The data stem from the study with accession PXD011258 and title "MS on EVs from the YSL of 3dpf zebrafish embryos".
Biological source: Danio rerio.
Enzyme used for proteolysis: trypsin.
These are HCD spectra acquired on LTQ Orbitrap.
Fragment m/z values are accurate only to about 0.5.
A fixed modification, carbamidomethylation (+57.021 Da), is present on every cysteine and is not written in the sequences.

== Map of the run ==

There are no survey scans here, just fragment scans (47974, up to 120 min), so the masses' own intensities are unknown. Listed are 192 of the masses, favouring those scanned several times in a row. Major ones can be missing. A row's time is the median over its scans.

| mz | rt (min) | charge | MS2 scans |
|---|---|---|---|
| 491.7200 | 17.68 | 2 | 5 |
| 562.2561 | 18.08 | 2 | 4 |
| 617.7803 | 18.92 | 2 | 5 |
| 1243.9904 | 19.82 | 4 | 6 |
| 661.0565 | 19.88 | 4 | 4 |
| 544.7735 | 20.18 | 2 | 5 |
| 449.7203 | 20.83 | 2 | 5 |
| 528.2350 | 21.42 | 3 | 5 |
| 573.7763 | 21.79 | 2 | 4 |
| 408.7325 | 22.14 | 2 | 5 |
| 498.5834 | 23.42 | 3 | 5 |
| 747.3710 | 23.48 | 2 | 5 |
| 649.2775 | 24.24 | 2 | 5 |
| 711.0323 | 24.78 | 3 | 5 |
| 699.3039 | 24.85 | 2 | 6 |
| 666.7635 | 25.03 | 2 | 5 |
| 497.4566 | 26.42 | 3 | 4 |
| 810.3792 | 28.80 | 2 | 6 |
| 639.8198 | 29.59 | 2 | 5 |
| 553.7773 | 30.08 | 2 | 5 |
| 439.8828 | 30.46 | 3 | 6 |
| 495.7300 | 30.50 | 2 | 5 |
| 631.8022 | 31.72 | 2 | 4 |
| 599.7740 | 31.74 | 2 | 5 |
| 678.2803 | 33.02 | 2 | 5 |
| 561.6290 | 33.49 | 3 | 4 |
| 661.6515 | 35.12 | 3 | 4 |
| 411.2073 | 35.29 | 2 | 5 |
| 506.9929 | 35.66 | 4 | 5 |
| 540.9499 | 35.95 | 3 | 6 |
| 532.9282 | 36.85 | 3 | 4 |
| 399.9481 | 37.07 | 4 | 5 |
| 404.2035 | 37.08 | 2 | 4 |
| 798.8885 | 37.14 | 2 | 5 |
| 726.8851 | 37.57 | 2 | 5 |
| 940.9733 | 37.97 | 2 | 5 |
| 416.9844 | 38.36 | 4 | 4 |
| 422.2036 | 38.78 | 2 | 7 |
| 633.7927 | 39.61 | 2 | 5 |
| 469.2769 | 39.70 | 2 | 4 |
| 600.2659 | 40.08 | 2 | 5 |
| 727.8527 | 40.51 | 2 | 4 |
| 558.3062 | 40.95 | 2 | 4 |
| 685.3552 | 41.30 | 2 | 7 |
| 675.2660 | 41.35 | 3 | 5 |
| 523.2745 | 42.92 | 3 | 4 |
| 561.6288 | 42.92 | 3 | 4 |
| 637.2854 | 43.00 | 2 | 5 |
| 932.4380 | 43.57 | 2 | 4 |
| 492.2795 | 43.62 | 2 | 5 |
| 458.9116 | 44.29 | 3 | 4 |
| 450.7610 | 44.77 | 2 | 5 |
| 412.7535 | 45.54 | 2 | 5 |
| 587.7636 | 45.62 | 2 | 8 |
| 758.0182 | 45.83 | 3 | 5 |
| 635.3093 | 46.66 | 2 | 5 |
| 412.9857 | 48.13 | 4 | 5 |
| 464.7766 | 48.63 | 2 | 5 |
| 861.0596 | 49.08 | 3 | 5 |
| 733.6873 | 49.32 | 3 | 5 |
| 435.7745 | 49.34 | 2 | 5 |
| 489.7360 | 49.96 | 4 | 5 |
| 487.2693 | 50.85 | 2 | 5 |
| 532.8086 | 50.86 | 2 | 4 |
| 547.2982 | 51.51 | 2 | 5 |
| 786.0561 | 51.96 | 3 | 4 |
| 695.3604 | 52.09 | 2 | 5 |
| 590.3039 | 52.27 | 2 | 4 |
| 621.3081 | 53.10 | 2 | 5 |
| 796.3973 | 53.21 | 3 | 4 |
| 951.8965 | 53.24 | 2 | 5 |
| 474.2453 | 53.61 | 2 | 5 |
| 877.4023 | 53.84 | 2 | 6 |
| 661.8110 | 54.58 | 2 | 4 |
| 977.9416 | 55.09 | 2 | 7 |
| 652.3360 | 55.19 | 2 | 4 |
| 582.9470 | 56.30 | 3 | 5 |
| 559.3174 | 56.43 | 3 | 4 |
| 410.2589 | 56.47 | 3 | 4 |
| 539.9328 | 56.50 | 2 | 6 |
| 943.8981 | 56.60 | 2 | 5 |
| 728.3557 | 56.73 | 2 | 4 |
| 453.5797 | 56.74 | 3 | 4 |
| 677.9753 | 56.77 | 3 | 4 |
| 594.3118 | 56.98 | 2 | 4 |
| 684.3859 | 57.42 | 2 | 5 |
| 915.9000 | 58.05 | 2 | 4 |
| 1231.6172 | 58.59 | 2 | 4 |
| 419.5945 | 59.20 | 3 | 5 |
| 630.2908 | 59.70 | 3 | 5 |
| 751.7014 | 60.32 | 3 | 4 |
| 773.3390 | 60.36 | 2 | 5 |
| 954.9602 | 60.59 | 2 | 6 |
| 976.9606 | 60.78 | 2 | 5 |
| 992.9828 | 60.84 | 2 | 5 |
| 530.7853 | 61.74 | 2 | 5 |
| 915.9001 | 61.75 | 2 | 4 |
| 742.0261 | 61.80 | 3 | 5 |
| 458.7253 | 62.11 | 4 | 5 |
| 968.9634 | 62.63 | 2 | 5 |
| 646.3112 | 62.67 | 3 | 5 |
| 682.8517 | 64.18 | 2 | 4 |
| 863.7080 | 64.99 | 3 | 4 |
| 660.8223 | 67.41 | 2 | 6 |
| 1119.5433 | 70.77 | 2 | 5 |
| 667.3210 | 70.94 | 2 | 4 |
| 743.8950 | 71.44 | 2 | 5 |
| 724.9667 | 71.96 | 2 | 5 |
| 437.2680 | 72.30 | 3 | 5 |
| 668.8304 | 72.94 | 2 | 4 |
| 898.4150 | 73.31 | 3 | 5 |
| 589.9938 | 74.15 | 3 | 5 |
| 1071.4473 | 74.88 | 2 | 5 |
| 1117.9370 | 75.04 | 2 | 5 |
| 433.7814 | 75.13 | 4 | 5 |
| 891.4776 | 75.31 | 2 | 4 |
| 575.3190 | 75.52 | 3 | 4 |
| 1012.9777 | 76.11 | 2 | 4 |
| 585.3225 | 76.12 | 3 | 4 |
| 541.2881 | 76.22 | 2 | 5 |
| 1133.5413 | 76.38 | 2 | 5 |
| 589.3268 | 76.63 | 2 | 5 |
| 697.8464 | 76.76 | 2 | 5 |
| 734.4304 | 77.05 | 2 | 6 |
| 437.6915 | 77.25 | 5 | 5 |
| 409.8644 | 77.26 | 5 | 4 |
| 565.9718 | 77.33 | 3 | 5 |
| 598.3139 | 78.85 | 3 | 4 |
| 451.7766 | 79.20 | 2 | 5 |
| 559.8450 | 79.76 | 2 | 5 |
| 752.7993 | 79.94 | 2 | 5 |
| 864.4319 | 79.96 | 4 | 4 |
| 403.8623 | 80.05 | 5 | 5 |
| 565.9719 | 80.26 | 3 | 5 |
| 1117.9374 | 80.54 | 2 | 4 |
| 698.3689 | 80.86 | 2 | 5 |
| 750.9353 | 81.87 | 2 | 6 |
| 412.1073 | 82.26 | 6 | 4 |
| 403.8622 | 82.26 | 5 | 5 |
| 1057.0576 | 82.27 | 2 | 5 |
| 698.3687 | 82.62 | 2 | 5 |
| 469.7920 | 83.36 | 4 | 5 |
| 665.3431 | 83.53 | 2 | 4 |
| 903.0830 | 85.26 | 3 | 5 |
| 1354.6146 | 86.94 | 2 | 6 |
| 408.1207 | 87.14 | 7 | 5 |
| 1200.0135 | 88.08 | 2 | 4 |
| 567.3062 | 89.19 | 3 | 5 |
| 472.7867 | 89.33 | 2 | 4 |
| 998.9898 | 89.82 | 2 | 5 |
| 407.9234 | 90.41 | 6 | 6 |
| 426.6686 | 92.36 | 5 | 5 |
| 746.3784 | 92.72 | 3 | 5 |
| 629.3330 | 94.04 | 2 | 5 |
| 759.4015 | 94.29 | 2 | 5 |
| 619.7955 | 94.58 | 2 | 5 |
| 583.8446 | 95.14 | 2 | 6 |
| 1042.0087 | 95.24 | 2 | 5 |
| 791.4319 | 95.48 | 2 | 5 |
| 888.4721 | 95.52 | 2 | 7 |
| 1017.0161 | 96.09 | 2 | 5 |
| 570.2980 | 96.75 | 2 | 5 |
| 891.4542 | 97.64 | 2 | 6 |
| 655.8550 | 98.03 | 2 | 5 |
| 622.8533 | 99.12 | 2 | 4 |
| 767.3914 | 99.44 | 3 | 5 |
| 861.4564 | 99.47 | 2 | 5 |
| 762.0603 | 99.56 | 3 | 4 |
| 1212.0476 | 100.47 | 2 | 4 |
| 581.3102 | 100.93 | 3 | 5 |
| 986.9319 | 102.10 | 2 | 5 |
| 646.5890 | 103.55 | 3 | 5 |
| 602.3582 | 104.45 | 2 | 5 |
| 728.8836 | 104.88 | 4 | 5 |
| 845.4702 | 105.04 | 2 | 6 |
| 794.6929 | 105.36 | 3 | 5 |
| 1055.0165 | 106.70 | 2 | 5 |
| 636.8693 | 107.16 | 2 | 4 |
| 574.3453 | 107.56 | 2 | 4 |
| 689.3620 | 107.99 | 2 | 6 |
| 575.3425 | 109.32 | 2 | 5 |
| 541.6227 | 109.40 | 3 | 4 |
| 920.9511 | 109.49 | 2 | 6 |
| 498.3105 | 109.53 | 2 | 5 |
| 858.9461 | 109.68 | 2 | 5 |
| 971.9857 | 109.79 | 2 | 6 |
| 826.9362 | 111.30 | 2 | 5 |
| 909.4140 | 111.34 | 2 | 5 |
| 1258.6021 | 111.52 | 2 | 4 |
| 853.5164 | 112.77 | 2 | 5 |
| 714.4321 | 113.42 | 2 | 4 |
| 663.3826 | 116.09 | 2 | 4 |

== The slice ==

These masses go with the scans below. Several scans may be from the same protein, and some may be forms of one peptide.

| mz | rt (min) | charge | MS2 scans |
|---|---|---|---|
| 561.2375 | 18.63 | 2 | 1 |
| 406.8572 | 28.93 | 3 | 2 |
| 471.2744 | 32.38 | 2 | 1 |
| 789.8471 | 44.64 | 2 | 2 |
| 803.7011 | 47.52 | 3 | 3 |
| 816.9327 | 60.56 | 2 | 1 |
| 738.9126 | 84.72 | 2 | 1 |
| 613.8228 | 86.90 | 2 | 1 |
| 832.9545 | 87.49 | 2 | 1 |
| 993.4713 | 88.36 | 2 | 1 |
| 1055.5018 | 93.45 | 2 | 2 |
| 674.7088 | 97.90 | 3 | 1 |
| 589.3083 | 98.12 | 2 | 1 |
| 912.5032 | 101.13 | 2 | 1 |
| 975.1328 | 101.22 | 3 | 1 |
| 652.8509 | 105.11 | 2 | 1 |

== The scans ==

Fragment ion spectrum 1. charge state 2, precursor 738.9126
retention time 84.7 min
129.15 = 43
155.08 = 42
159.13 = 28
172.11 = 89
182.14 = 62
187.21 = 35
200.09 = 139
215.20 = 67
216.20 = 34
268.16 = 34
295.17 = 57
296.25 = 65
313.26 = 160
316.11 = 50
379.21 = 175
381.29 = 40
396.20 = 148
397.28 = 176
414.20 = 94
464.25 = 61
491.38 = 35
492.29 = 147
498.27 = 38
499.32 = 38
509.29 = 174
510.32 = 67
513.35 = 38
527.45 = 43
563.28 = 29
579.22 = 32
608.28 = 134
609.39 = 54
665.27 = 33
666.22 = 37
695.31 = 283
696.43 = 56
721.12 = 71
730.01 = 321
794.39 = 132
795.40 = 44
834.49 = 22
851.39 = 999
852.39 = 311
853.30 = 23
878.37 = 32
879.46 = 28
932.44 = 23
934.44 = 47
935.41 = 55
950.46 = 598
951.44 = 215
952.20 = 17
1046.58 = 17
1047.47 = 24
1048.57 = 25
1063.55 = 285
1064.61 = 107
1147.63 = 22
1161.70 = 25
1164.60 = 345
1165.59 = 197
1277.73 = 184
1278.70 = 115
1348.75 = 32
Peak assignments: 608.28: y_5, 695.31: y_6 +S, 794.39: y_7 +V, 851.39: y_8 +G, 950.46: y_9 +V, 1063.55: y_10 +L, 1164.60: y_11 +T, 1277.73: y_12 +L, 1348.75: y_13 +A, 200.09: b_2 +QA, 313.26: b_3 +L, 414.20: b_4 +T, 492.29: y_4-NH3, 932.44: y_9-H2O, 1046.58: y_10-NH3, 1147.63: y_11-NH3, 182.14: b_2-H2O, 295.17: b_3-H2O, 296.25: b_3-NH3, 396.20: b_4-H2O, 397.28: b_4-NH3, 665.27: b_7-H2O, 172.11: a_2, 509.29: b_5-H2O or y_4, 730.01: parent-H2O++, 696.43: y_6 isotope, 795.40: y_7 isotope, 852.39: y_8 isotope, 951.44: y_9 isotope, 1064.61: y_10 isotope, 1165.59: y_11 isotope, 1278.70: y_12 isotope
Suggested sequence: QALTLVGVSVYNGR
How sure: almost certain, 99%
Source protein: Apolipoprotein Bb, tandem duplicate 1 isoform X1 (apobb.1, A0A8M2B7H0)

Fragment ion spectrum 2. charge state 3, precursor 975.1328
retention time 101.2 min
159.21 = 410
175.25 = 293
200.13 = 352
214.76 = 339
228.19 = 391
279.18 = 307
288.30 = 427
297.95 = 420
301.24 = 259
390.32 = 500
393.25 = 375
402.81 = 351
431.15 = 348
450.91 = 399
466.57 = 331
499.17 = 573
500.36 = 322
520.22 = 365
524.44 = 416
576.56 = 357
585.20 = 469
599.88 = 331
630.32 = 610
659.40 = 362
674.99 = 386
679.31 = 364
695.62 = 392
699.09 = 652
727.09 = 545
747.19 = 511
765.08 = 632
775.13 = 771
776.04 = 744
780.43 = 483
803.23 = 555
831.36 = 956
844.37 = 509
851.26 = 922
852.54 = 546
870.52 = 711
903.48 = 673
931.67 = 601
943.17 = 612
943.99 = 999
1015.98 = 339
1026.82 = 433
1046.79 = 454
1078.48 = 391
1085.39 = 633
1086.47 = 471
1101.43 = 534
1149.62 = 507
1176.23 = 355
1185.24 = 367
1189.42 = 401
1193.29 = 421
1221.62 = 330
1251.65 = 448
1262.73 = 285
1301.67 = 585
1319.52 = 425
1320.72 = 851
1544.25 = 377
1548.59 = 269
Peak assignments: 679.31: y_6, 780.43: y_7 +T, 851.26: y_8 +A, 1078.48: y_10 +QV, 1149.62: y_11 +A, 1262.73: y_12 +L, 803.23: y_15++ +NDI, 1320.72: y_25++, 1319.52: b_13, 1548.59: b_15 +ND, 775.13: b_15++, 831.36: b_16++ +I
Suggested sequence: ILGKGDDDSSEAMNDILAQVATNTETSK
How sure: highly likely, 90%
Source protein: AP-1 complex subunit gamma (ap1g1, A0AB32TXY2)

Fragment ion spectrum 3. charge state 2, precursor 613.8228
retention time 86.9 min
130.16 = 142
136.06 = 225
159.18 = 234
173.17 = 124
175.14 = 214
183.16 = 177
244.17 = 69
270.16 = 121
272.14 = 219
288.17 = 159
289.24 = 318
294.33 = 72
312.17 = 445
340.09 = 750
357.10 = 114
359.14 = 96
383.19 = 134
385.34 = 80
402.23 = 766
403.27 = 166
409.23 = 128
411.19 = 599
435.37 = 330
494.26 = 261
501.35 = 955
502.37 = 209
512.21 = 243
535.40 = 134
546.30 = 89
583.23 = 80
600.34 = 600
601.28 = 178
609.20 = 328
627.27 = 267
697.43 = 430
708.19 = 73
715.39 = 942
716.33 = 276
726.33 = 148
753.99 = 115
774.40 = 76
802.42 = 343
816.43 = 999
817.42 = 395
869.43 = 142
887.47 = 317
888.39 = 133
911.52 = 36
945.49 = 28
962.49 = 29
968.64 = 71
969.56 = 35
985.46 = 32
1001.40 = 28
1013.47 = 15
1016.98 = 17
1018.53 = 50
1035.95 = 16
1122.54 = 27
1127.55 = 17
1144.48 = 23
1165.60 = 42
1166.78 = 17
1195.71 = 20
Peak assignments: 175.14: y_1 +R, 289.24: y_2 +N, 402.23: y_3 +L, 501.35: y_4 +V, 600.34: y_5 +V, 715.39: y_6 +D, 816.43: y_7 +T, 409.23: y_7++, 887.47: y_8 +A, 340.09: b_3 +[Gln->pyro-Glu]-QDI, 411.19: b_4 +A, 512.21: b_5 +T, 627.27: b_6 +D, 726.33: b_7 +V, 272.14: y_2-NH3, 385.34: y_3-NH3, 583.23: y_5-NH3, 869.43: y_8-H2O, 494.26: b_5-H2O, 609.20: b_6-H2O, 708.19: b_7-H2O, 312.17: a_3, 383.19: a_4, 403.27: y_3 isotope, 502.37: y_4 isotope, 601.28: y_5 isotope, 716.33: y_6 isotope, 817.42: y_7 isotope, 888.39: y_8 isotope
Suggested sequence: [Gln->pyro-Glu]-QDIATDVVLNR
How sure: almost certain, 99%
Source protein: Apolipoprotein Bb, tandem duplicate 1 isoform X1 (apobb.1, A0A8M2B7H0)

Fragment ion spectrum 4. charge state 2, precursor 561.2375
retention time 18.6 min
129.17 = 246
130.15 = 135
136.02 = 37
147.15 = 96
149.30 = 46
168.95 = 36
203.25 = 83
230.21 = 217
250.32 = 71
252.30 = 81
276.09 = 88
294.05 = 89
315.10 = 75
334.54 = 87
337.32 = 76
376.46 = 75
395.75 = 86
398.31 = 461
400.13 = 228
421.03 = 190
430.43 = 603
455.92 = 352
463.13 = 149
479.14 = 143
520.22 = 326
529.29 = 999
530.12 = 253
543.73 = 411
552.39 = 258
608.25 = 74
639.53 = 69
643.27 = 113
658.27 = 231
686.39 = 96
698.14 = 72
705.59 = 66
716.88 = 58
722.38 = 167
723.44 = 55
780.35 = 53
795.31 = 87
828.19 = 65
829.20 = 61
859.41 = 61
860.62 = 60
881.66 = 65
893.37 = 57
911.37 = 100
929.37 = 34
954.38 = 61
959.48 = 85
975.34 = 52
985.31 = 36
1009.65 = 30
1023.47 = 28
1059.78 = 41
Peak assignments: 147.15: y_1 +K, 294.05: y_2 +M[Oxidation], 479.14: y_4 +AN, 608.25: y_5 +E, 722.38: y_6 +N, 859.41: y_7 +H, 430.43: y_7++, 400.13: b_3 +FDH, 643.27: b_5 +NE, 828.19: b_7 +AN, 975.34: b_8 +M[Oxidation], 129.17: y_1-H2O, 276.09: y_2-H2O, 552.39: parent-H2O++, 723.44: y_6 isotope
Suggested sequence: FDHNEANM[Oxidation]K
How sure: almost certain, 99%
Source protein: Apolipoprotein Bb, tandem duplicate 1 isoform X1 (apobb.1, A0A8M2B7H0)

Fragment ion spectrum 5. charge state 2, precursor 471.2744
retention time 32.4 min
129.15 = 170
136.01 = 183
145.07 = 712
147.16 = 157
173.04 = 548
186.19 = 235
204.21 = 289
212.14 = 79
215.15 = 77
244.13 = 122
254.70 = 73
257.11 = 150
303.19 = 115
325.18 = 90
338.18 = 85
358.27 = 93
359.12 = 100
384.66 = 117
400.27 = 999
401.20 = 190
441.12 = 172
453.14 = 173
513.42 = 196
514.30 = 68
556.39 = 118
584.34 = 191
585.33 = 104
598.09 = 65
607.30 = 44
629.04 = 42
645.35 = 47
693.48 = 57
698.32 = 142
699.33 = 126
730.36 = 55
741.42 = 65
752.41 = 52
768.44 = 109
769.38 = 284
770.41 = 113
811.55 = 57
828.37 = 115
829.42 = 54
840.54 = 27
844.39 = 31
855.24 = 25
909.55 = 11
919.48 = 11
Peak assignments: 147.16: y_1 +K, 244.13: y_2 +P, 400.27: y_3 +R, 513.42: y_4 +I, 257.11: y_4++, 584.34: y_5 +A, 358.27: b_3 +DLE, 698.32: b_6 +AIR, 129.15: y_1-H2O, 401.20: y_3 isotope
Suggested sequence: DLEAIRPK
How sure: highly likely, 95%
Source protein: Solute carrier family 12 member 10, tandem duplicate 3 isoform X1 (slc12a10.3, A0A8M9QH36)

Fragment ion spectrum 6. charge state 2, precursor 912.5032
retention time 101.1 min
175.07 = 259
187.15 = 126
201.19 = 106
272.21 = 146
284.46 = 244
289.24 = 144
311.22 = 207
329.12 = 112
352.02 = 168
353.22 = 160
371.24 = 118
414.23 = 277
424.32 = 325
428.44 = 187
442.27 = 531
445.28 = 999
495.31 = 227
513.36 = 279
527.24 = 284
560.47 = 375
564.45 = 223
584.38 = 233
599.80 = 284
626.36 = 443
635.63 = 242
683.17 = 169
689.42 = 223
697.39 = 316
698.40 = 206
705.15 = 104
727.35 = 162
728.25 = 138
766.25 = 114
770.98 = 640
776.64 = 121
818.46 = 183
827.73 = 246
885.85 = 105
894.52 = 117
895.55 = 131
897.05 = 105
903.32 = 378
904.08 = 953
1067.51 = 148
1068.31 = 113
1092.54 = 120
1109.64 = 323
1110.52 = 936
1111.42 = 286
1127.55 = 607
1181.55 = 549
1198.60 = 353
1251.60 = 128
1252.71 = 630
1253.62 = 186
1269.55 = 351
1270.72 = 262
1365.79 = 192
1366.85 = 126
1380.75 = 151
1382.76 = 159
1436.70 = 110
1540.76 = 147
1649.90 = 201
Peak assignments: 175.07: y_1 +R, 289.24: y_2 +N, 445.28: y_3 +R, 560.47: y_4 +D, 689.42: y_5 +E, 1127.55: y_9, 564.45: y_9++, 1198.60: y_10 +A, 599.80: y_10++, 1269.55: y_11 +A, 1382.76: y_12 +L, 727.35: y_13++ +A, 1540.76: y_14 +S, 770.98: y_14++, 371.24: b_4, 442.27: b_5 +A, 626.36: b_7 +LA, 697.39: b_8 +A, 1649.90: b_16, 1110.52: y_9-NH3, 1181.55: y_10-NH3, 1251.60: y_11-H2O, 1365.79: y_12-NH3, 1436.70: y_13-NH3, 424.32: b_5-H2O, 414.23: a_5, 527.24: a_6, 818.46: y_6 or y_15-H2O++, 903.32: parent-H2O++, 1111.42: y_9-NH3 isotope, 1270.72: y_11 isotope, 1366.85: y_12-NH3 isotope
Suggested sequence: GLISALAAPVLEEDRNR
How sure: almost certain, 99%
Source protein: Apolipoprotein Bb, tandem duplicate 1 isoform X1 (apobb.1, A0A8M2B7H0)

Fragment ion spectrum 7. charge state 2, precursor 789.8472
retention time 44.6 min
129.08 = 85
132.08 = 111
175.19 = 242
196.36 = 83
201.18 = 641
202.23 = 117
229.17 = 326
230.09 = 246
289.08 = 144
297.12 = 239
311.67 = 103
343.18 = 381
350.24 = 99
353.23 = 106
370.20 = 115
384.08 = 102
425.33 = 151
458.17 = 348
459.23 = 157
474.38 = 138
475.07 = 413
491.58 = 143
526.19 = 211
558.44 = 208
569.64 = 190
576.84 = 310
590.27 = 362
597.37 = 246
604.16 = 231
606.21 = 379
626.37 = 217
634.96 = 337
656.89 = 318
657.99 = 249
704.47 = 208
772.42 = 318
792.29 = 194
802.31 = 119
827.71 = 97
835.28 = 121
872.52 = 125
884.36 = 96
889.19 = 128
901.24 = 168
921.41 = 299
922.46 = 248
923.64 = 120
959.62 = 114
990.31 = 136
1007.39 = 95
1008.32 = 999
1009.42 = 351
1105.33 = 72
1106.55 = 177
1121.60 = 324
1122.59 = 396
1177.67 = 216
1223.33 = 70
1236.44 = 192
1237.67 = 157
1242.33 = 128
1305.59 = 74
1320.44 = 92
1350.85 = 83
Peak assignments: 175.19: y_1 +R, 289.08: y_2 +N, 475.07: y_4 +GE, 590.27: y_5 +N[Deamidated], 792.29: y_7 +TT, 921.41: y_8 +E, 1008.32: y_9 +S, 1121.60: y_10 +L, 1236.44: y_11 +D, 229.17: b_2 +DL, 343.18: b_3 +N, 458.17: b_4 +D, 201.18: a_2, 1009.42: y_9 isotope
Suggested sequence: DLNDLSETTN[Deamidated]GENR
How sure: almost certain, 98%
Source protein: Apolipoprotein Bb, tandem duplicate 1 isoform X1 (apobb.1, A0A8M2B7H0)

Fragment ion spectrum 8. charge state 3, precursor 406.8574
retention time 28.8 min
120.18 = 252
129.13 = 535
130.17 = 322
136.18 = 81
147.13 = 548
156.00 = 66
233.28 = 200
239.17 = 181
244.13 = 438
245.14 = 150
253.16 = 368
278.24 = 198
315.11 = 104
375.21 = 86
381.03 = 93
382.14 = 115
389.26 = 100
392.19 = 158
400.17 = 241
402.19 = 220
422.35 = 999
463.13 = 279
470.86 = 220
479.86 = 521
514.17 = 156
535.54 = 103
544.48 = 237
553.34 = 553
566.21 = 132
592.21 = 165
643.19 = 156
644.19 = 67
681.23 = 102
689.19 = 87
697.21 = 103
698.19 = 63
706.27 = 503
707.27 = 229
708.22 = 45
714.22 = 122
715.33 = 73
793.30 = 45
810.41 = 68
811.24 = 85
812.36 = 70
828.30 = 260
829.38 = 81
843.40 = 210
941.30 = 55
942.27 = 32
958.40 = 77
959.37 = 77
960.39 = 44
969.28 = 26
Peak assignments: 147.13: y_1 +K, 278.24: y_2 +M, 392.19: y_3 +N, 463.13: y_4 +A, 592.21: y_5 +E, 706.27: y_6 +N, 843.40: y_7 +H, 422.35: y_7++, 958.40: y_8 +D, 479.86: y_8++, 553.34: y_9++ +F, 129.13: y_1-H2O, 375.21: y_3-NH3, 810.41: b_7-NH3, 120.18: immonium F, 707.27: y_6 isotope
Suggested sequence: IFDHNEANMK
How sure: almost certain, 99%
Source protein: Apolipoprotein Bb, tandem duplicate 1 isoform X1 (apobb.1, A0A8M2B7H0)

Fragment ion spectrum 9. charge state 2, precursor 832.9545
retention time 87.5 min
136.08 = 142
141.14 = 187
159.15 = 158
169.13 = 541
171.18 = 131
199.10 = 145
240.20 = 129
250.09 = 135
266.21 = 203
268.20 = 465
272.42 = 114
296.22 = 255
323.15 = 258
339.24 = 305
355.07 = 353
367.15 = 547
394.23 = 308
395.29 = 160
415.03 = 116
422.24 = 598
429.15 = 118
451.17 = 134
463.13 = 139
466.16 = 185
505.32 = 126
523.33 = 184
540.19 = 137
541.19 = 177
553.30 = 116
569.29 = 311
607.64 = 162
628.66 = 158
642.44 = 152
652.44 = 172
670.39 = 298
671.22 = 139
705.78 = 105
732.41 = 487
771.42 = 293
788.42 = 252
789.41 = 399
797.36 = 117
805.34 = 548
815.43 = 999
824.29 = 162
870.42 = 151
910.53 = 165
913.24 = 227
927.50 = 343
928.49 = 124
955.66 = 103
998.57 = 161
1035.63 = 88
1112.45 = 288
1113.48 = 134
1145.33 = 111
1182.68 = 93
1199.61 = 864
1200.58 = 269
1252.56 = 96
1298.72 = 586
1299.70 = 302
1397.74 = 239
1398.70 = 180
Peak assignments: 422.24: y_3 +FQK, 523.33: y_4 +T, 771.42: y_6 +FT, 870.42: y_7 +V, 927.50: y_8 +G, 998.57: y_9 +A, 1112.45: y_10 +N, 1199.61: y_11 +S, 1298.72: y_12 +V, 1397.74: y_13 +V, 797.36: y_15++ +PV, 169.13: b_2 +AP, 268.20: b_3 +V, 367.15: b_4 +V, 553.30: b_6 +VS, 505.32: y_4-H2O, 250.09: b_3-H2O, 141.14: a_2, 240.20: a_3, 339.24: a_4, 928.49: y_8 isotope, 1113.48: y_10 isotope, 1200.58: y_11 isotope, 1299.70: y_12 isotope, 1398.70: y_13 isotope
Suggested sequence: APVVVSNAGVFTTFQK
How sure: almost certain, 98%
Source protein: a variant or close relative of Inactive all-trans-retinol 13,14-reductase (retsatl, B0S6C5)

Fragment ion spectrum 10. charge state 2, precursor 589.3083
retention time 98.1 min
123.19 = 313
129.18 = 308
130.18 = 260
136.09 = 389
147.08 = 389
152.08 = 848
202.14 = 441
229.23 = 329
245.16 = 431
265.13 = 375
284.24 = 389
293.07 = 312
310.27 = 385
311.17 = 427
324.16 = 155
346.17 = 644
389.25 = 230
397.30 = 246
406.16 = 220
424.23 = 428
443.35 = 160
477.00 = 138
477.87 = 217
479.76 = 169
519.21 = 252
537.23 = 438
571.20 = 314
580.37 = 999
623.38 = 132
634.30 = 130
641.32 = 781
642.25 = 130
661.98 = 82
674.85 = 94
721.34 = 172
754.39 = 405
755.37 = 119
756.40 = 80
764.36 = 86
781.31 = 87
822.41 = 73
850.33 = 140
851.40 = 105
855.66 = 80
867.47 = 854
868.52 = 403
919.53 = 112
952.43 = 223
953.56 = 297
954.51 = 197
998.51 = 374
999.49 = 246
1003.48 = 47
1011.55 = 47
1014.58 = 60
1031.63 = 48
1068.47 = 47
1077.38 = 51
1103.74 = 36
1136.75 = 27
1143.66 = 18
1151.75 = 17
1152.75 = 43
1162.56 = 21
Peak assignments: 147.08: y_1 +K, 310.27: y_2 +Y, 397.30: y_3 +S, 641.32: y_5 +PF, 754.39: y_6 +L, 867.47: y_7 +L, 1014.58: y_8 +M[Oxidation], 311.17: b_2 +[Delta:H(2)C(2)]-HM[Oxidation], 424.23: b_3 +L, 537.23: b_4 +L, 634.30: b_5 +P, 781.31: b_6 +F, 1031.63: b_8 +SY, 129.18: y_1-H2O, 623.38: y_5-H2O, 293.07: b_2-H2O, 406.16: b_3-H2O, 519.21: b_4-H2O, 850.33: b_7-H2O, 1003.48: a_8, 580.37: parent-H2O++, 642.25: y_5 isotope, 755.37: y_6 isotope
Suggested sequence: [Delta:H(2)C(2)]-HM[Oxidation]LLPFSYK
How sure: about even, 60%
Alternatives: [Delta:H(2)C(2)]-H[Oxidation]MLLPFSYK (less likely, 25%)
Too few site-determining ions to place the modification firmly.
Source protein: Apolipoprotein Bb, tandem duplicate 1 isoform X1 (apobb.1, A0A8M2B7H0)

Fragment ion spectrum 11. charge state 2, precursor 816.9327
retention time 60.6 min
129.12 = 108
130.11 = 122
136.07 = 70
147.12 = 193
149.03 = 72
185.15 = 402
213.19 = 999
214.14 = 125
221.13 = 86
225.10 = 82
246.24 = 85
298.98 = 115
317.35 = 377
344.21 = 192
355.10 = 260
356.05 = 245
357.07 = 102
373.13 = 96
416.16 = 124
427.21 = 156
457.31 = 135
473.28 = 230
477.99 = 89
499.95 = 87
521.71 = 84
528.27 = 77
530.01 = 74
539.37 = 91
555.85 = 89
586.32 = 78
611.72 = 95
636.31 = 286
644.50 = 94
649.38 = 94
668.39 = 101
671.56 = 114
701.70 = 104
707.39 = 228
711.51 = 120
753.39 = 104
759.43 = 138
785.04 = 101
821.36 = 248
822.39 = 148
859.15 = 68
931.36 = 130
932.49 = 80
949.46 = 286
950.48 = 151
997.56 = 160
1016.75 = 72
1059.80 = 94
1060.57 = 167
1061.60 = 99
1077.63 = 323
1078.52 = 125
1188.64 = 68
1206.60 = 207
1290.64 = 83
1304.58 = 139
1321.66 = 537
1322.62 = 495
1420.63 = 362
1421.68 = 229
Peak assignments: 147.12: y_1 +K, 246.24: y_2 +V, 317.35: y_3 +A, 416.16: y_4 +V, 473.28: y_5 +G, 636.31: y_6 +Y, 707.39: y_7 +A, 821.36: y_8 +N, 949.46: y_9 +Q, 1077.63: y_10 +Q, 539.37: y_10++, 1206.60: y_11 +E, 1321.66: y_12 +D, 1420.63: y_13 +V, 213.19: b_2 +VL, 427.21: b_4 +VD, 997.56: b_9, 129.12: y_1-H2O, 130.11: y_1-NH3, 1060.57: y_10-NH3, 1188.64: y_11-H2O, 1304.58: y_12-NH3, 185.15: a_2, 528.27: a_5, 136.07: immonium Y, 822.39: y_8 isotope, 950.48: y_9 isotope, 1061.60: y_10-NH3 isotope, 1078.52: y_10 isotope, 1322.62: y_12 isotope, 1421.68: y_13 isotope
Suggested sequence: VLVDEQQNAYGVAVK
How sure: almost certain, 99%
Source protein: Inactive all-trans-retinol 13,14-reductase (retsatl, B0S6C5) (or a close relative)

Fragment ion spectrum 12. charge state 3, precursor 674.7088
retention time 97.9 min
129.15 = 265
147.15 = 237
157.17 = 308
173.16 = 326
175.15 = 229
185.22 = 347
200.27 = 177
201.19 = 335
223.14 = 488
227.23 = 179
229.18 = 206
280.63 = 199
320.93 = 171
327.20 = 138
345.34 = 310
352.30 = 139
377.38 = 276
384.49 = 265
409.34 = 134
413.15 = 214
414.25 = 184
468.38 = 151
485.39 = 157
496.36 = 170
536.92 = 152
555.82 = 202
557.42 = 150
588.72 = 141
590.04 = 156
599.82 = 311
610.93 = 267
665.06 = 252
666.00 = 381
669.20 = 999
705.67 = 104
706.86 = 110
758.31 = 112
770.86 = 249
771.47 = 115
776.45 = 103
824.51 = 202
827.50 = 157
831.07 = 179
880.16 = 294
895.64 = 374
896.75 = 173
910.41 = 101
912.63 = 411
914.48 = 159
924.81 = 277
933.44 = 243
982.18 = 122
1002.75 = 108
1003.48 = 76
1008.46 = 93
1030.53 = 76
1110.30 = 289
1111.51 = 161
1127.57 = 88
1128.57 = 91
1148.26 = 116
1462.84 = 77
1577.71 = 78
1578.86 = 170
Compared with scan 6, the neutral mass is about 198.11 Da heavier. The peaks in common include scan 6's y_1, y_9, y_10++ and y_14++. Moved by the same mass: scan 6's b_7 to 824.51 (b_8 here), b_8 to 895.64 (b_9 here).
Peak assignments: 175.15: y_1 +R, 223.14: y_3++ +RN, 280.63: y_4++ +D, 345.34: y_5++ +E, 1030.53: y_8 +VLE, 1127.57: y_9 +P, 599.82: y_10++ +A, 485.39: y_13+++ +ALA, 770.86: y_14++ +S, 827.50: y_15++ +I, 590.04: y_16+++ +L, 912.63: y_17++ +G, 185.22: b_3++ +[Acetyl]-RGL, 320.93: b_6++ +ISA, 377.38: b_7++ +L, 824.51: b_8 +A, 413.15: b_8++, 895.64: b_9 +A, 1462.84: b_14, 1577.71: b_15 +D, 924.81: b_17++ +RN, 157.17: y_1-H2O, 914.48: y_7-NH3, 896.75: b_9 isotope
Suggested sequence: [Acetyl]-RGLISALAAPVLEEDRNR
How sure: more likely than not, 75%
Source protein: Apolipoprotein Bb, tandem duplicate 1 isoform X1 (apobb.1, A0A8M2B7H0), if the peptide is right

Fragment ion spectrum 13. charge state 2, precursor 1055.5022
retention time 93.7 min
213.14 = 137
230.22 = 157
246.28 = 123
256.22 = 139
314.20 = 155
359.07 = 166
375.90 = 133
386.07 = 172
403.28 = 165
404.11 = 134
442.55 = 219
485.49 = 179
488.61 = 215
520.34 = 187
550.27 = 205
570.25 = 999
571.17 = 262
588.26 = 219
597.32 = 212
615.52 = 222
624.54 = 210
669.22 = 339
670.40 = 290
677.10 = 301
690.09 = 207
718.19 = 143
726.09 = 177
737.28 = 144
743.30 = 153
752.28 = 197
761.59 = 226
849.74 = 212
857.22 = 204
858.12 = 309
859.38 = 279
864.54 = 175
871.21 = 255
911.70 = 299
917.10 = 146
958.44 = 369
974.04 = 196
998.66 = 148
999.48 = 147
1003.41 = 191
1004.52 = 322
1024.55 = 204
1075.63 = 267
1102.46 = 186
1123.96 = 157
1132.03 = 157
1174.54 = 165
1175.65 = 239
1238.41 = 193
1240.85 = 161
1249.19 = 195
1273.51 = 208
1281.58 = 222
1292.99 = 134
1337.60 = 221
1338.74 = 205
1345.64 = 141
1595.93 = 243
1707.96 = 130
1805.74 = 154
Peak assignments: 359.07: y_3 +PSR, 570.25: y_5 +PN, 669.22: y_6 +V, 857.22: y_8 +GM, 1004.52: y_9 +M[Oxidation], 1075.63: y_10 +A, 1238.41: y_11 +Y, 1337.60: y_12 +V, 1707.96: y_16, 403.28: b_4, 256.22: b_3-H2O, 246.28: a_3, 571.17: y_5 isotope, 1338.74: y_12 isotope
Suggested sequence: SSVEIDAAVYAM[Oxidation]GMVPNPSR
How sure: more likely than not, 80%
Alternatives: SSVEIDAAVYAMGM[Oxidation]VPNPSR (less likely, 10%)
Too few site-determining ions to place the modification firmly.
Source protein: Apolipoprotein Bb, tandem duplicate 1 isoform X1 (apobb.1, A0A8M2B7H0)

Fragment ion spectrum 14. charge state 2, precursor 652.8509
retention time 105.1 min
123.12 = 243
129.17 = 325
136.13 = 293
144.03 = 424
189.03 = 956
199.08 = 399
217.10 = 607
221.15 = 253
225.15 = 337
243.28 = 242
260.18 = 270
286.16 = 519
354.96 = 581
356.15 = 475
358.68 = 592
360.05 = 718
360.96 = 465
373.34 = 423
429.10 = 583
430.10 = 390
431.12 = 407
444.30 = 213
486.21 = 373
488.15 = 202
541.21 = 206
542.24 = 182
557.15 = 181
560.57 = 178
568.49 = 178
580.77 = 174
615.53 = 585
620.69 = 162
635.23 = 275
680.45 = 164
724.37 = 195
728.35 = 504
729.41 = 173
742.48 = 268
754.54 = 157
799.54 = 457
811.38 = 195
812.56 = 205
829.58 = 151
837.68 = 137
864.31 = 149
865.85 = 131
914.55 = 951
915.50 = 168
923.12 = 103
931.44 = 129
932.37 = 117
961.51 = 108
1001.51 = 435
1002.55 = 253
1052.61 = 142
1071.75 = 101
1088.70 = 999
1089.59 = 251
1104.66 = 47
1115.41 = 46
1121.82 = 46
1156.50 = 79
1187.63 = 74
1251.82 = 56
Peak assignments: 260.18: y_2 +IK, 373.34: y_3 +L, 486.21: y_4 +L, 615.53: y_5 +E, 728.35: y_6 +L, 799.54: y_7 +A, 914.55: y_8 +D, 1001.51: y_9 +S, 1088.70: y_10 +S, 217.10: b_2 +DT, 129.17: y_1-H2O, 243.28: y_2-NH3, 199.08: b_2-H2O, 286.16: b_3-H2O, 488.15: b_5-H2O, 189.03: a_2, 729.41: y_6 isotope, 915.50: y_8 isotope, 1002.55: y_9 isotope, 1089.59: y_10 isotope
Suggested sequence: DTSSDALELLIK
How sure: almost certain, 99%
Source protein: Plexin-B2a isoform X1 (plxnb2a.1, A0AC58J7C8)

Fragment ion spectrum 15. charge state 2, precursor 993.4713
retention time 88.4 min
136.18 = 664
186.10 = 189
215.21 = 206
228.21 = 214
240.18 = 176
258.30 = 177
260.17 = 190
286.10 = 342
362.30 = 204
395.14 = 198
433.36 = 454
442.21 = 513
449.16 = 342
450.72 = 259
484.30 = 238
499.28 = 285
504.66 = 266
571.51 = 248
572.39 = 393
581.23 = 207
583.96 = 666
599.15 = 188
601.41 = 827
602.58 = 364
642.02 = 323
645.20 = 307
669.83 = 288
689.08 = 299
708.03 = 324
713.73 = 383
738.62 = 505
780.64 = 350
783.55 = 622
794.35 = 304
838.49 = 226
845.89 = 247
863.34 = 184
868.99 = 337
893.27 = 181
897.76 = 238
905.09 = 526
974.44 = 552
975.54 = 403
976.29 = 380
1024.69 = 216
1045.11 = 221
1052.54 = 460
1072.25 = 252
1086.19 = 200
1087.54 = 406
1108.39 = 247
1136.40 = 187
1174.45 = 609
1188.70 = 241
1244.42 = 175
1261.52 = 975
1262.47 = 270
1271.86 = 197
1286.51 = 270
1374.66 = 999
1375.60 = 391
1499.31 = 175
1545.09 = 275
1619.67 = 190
Peak assignments: 362.30: y_3 +QSK, 433.36: y_4 +A, 601.41: y_6 +PA, 974.44: y_9 +EED, 1087.54: y_10 +L, 1174.45: y_11 +S, 1261.52: y_12 +S, 1374.66: y_13 +I, 442.21: b_3 +YYD, 499.28: b_4 +G, 794.35: b_7-H2O, 602.58: y_6 isotope, 975.54: y_9 isotope, 1262.47: y_12 isotope, 1375.60: y_13 isotope
Suggested sequence: YYDGIISSLEEDPAAQSK
How sure: almost certain, 99%
Source protein: Plexin-B2a isoform X1 (plxnb2a.1, A0AC58J7C8)

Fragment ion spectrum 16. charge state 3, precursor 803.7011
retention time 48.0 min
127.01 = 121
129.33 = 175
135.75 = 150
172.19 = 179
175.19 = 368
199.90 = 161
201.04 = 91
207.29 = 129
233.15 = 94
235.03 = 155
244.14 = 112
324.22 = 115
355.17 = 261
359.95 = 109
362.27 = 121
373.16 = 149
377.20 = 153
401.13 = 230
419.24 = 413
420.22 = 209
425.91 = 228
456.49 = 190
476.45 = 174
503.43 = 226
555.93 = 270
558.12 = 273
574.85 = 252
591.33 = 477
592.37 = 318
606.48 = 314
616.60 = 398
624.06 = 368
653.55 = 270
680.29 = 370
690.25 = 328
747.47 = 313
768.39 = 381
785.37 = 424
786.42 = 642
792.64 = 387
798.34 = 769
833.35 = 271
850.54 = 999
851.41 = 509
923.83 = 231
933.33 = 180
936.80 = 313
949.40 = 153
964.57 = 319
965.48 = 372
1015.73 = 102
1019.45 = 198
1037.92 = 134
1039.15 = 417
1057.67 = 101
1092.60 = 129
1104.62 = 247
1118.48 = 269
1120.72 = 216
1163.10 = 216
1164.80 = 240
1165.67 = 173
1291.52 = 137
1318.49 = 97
Peak assignments: 175.19: y_1 +R, 503.43: y_4 +QSI, 616.60: y_5 +I, 377.20: y_6++ +H, 850.54: y_7 +P, 964.57: y_8 +N, 1092.60: y_9 +Q, 1037.92: y_17++, 172.19: b_2 +GN, 1118.48: b_9, 624.06: b_10++ +Q, 851.41: y_7 isotope
Suggested sequence: GNYCGHNEWQAQNPHIQSIR
How sure: almost certain, 99%
Source protein: Gamma-crystallin N-B (crygnb, Q6DGY7)

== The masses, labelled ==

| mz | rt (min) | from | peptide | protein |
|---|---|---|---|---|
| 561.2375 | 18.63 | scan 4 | FDHNEANM[Oxidation]K | apobb.1 |
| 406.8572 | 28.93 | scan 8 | IFDHNEANMK | apobb.1 |
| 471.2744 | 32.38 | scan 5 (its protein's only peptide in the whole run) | DLEAIRPK | slc12a10.3 (rests on one peptide) |
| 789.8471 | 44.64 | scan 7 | DLNDLSETTN[Deamidated]GENR | apobb.1 |
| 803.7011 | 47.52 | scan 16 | GNYCGHNEWQAQNPHIQSIR | crygnb |
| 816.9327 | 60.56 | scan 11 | VLVDEQQNAYGVAVK | retsatl (or a close relative) |
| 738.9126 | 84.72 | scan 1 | QALTLVGVSVYNGR | apobb.1 |
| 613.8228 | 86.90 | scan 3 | [Gln->pyro-Glu]-QDIATDVVLNR | apobb.1 |
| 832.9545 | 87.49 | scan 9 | APVVVSNAGVFTTFQK | a variant or close relative of retsatl |
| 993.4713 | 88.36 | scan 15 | YYDGIISSLEEDPAAQSK | plxnb2a.1 |
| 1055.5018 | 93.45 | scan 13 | SSVEIDAAVYAM[Oxidation]GMVPNPSR (site uncertain) | apobb.1 |
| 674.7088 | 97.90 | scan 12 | [Acetyl]-RGLISALAAPVLEEDRNR (uncertain) | apobb.1, if the peptide is right |
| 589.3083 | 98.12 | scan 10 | [Delta:H(2)C(2)]-HM[Oxidation]LLPFSYK (site uncertain) | apobb.1 |
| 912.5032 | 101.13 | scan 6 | GLISALAAPVLEEDRNR | apobb.1 |
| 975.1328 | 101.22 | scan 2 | ILGKGDDDSSEAMNDILAQVATNTETSK | ap1g1 |
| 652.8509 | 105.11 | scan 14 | DTSSDALELLIK | plxnb2a.1 |

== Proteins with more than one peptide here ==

- Scans 1, 3, 4, 6, 7, 8, 10 and 13: 8 peptides of Apolipoprotein Bb, tandem duplicate 1 isoform X1 (apobb.1, A0A8M2B7H0). These scans cover residues 142-158, 177-187, 245-253, 264-287, 313-326 and 386-405 of its 3739 residues. Scan 12 may belong here too.
- Scans 9 and 11: 2 peptides of Inactive all-trans-retinol 13,14-reductase (retsatl, B0S6C5) or of its close relatives.
- Scans 14 and 15: 2 peptides of Plexin-B2a isoform X1 (plxnb2a.1, A0AC58J7C8). These scans cover residues 1193-1204 and 1827-1844 of its 1864 residues.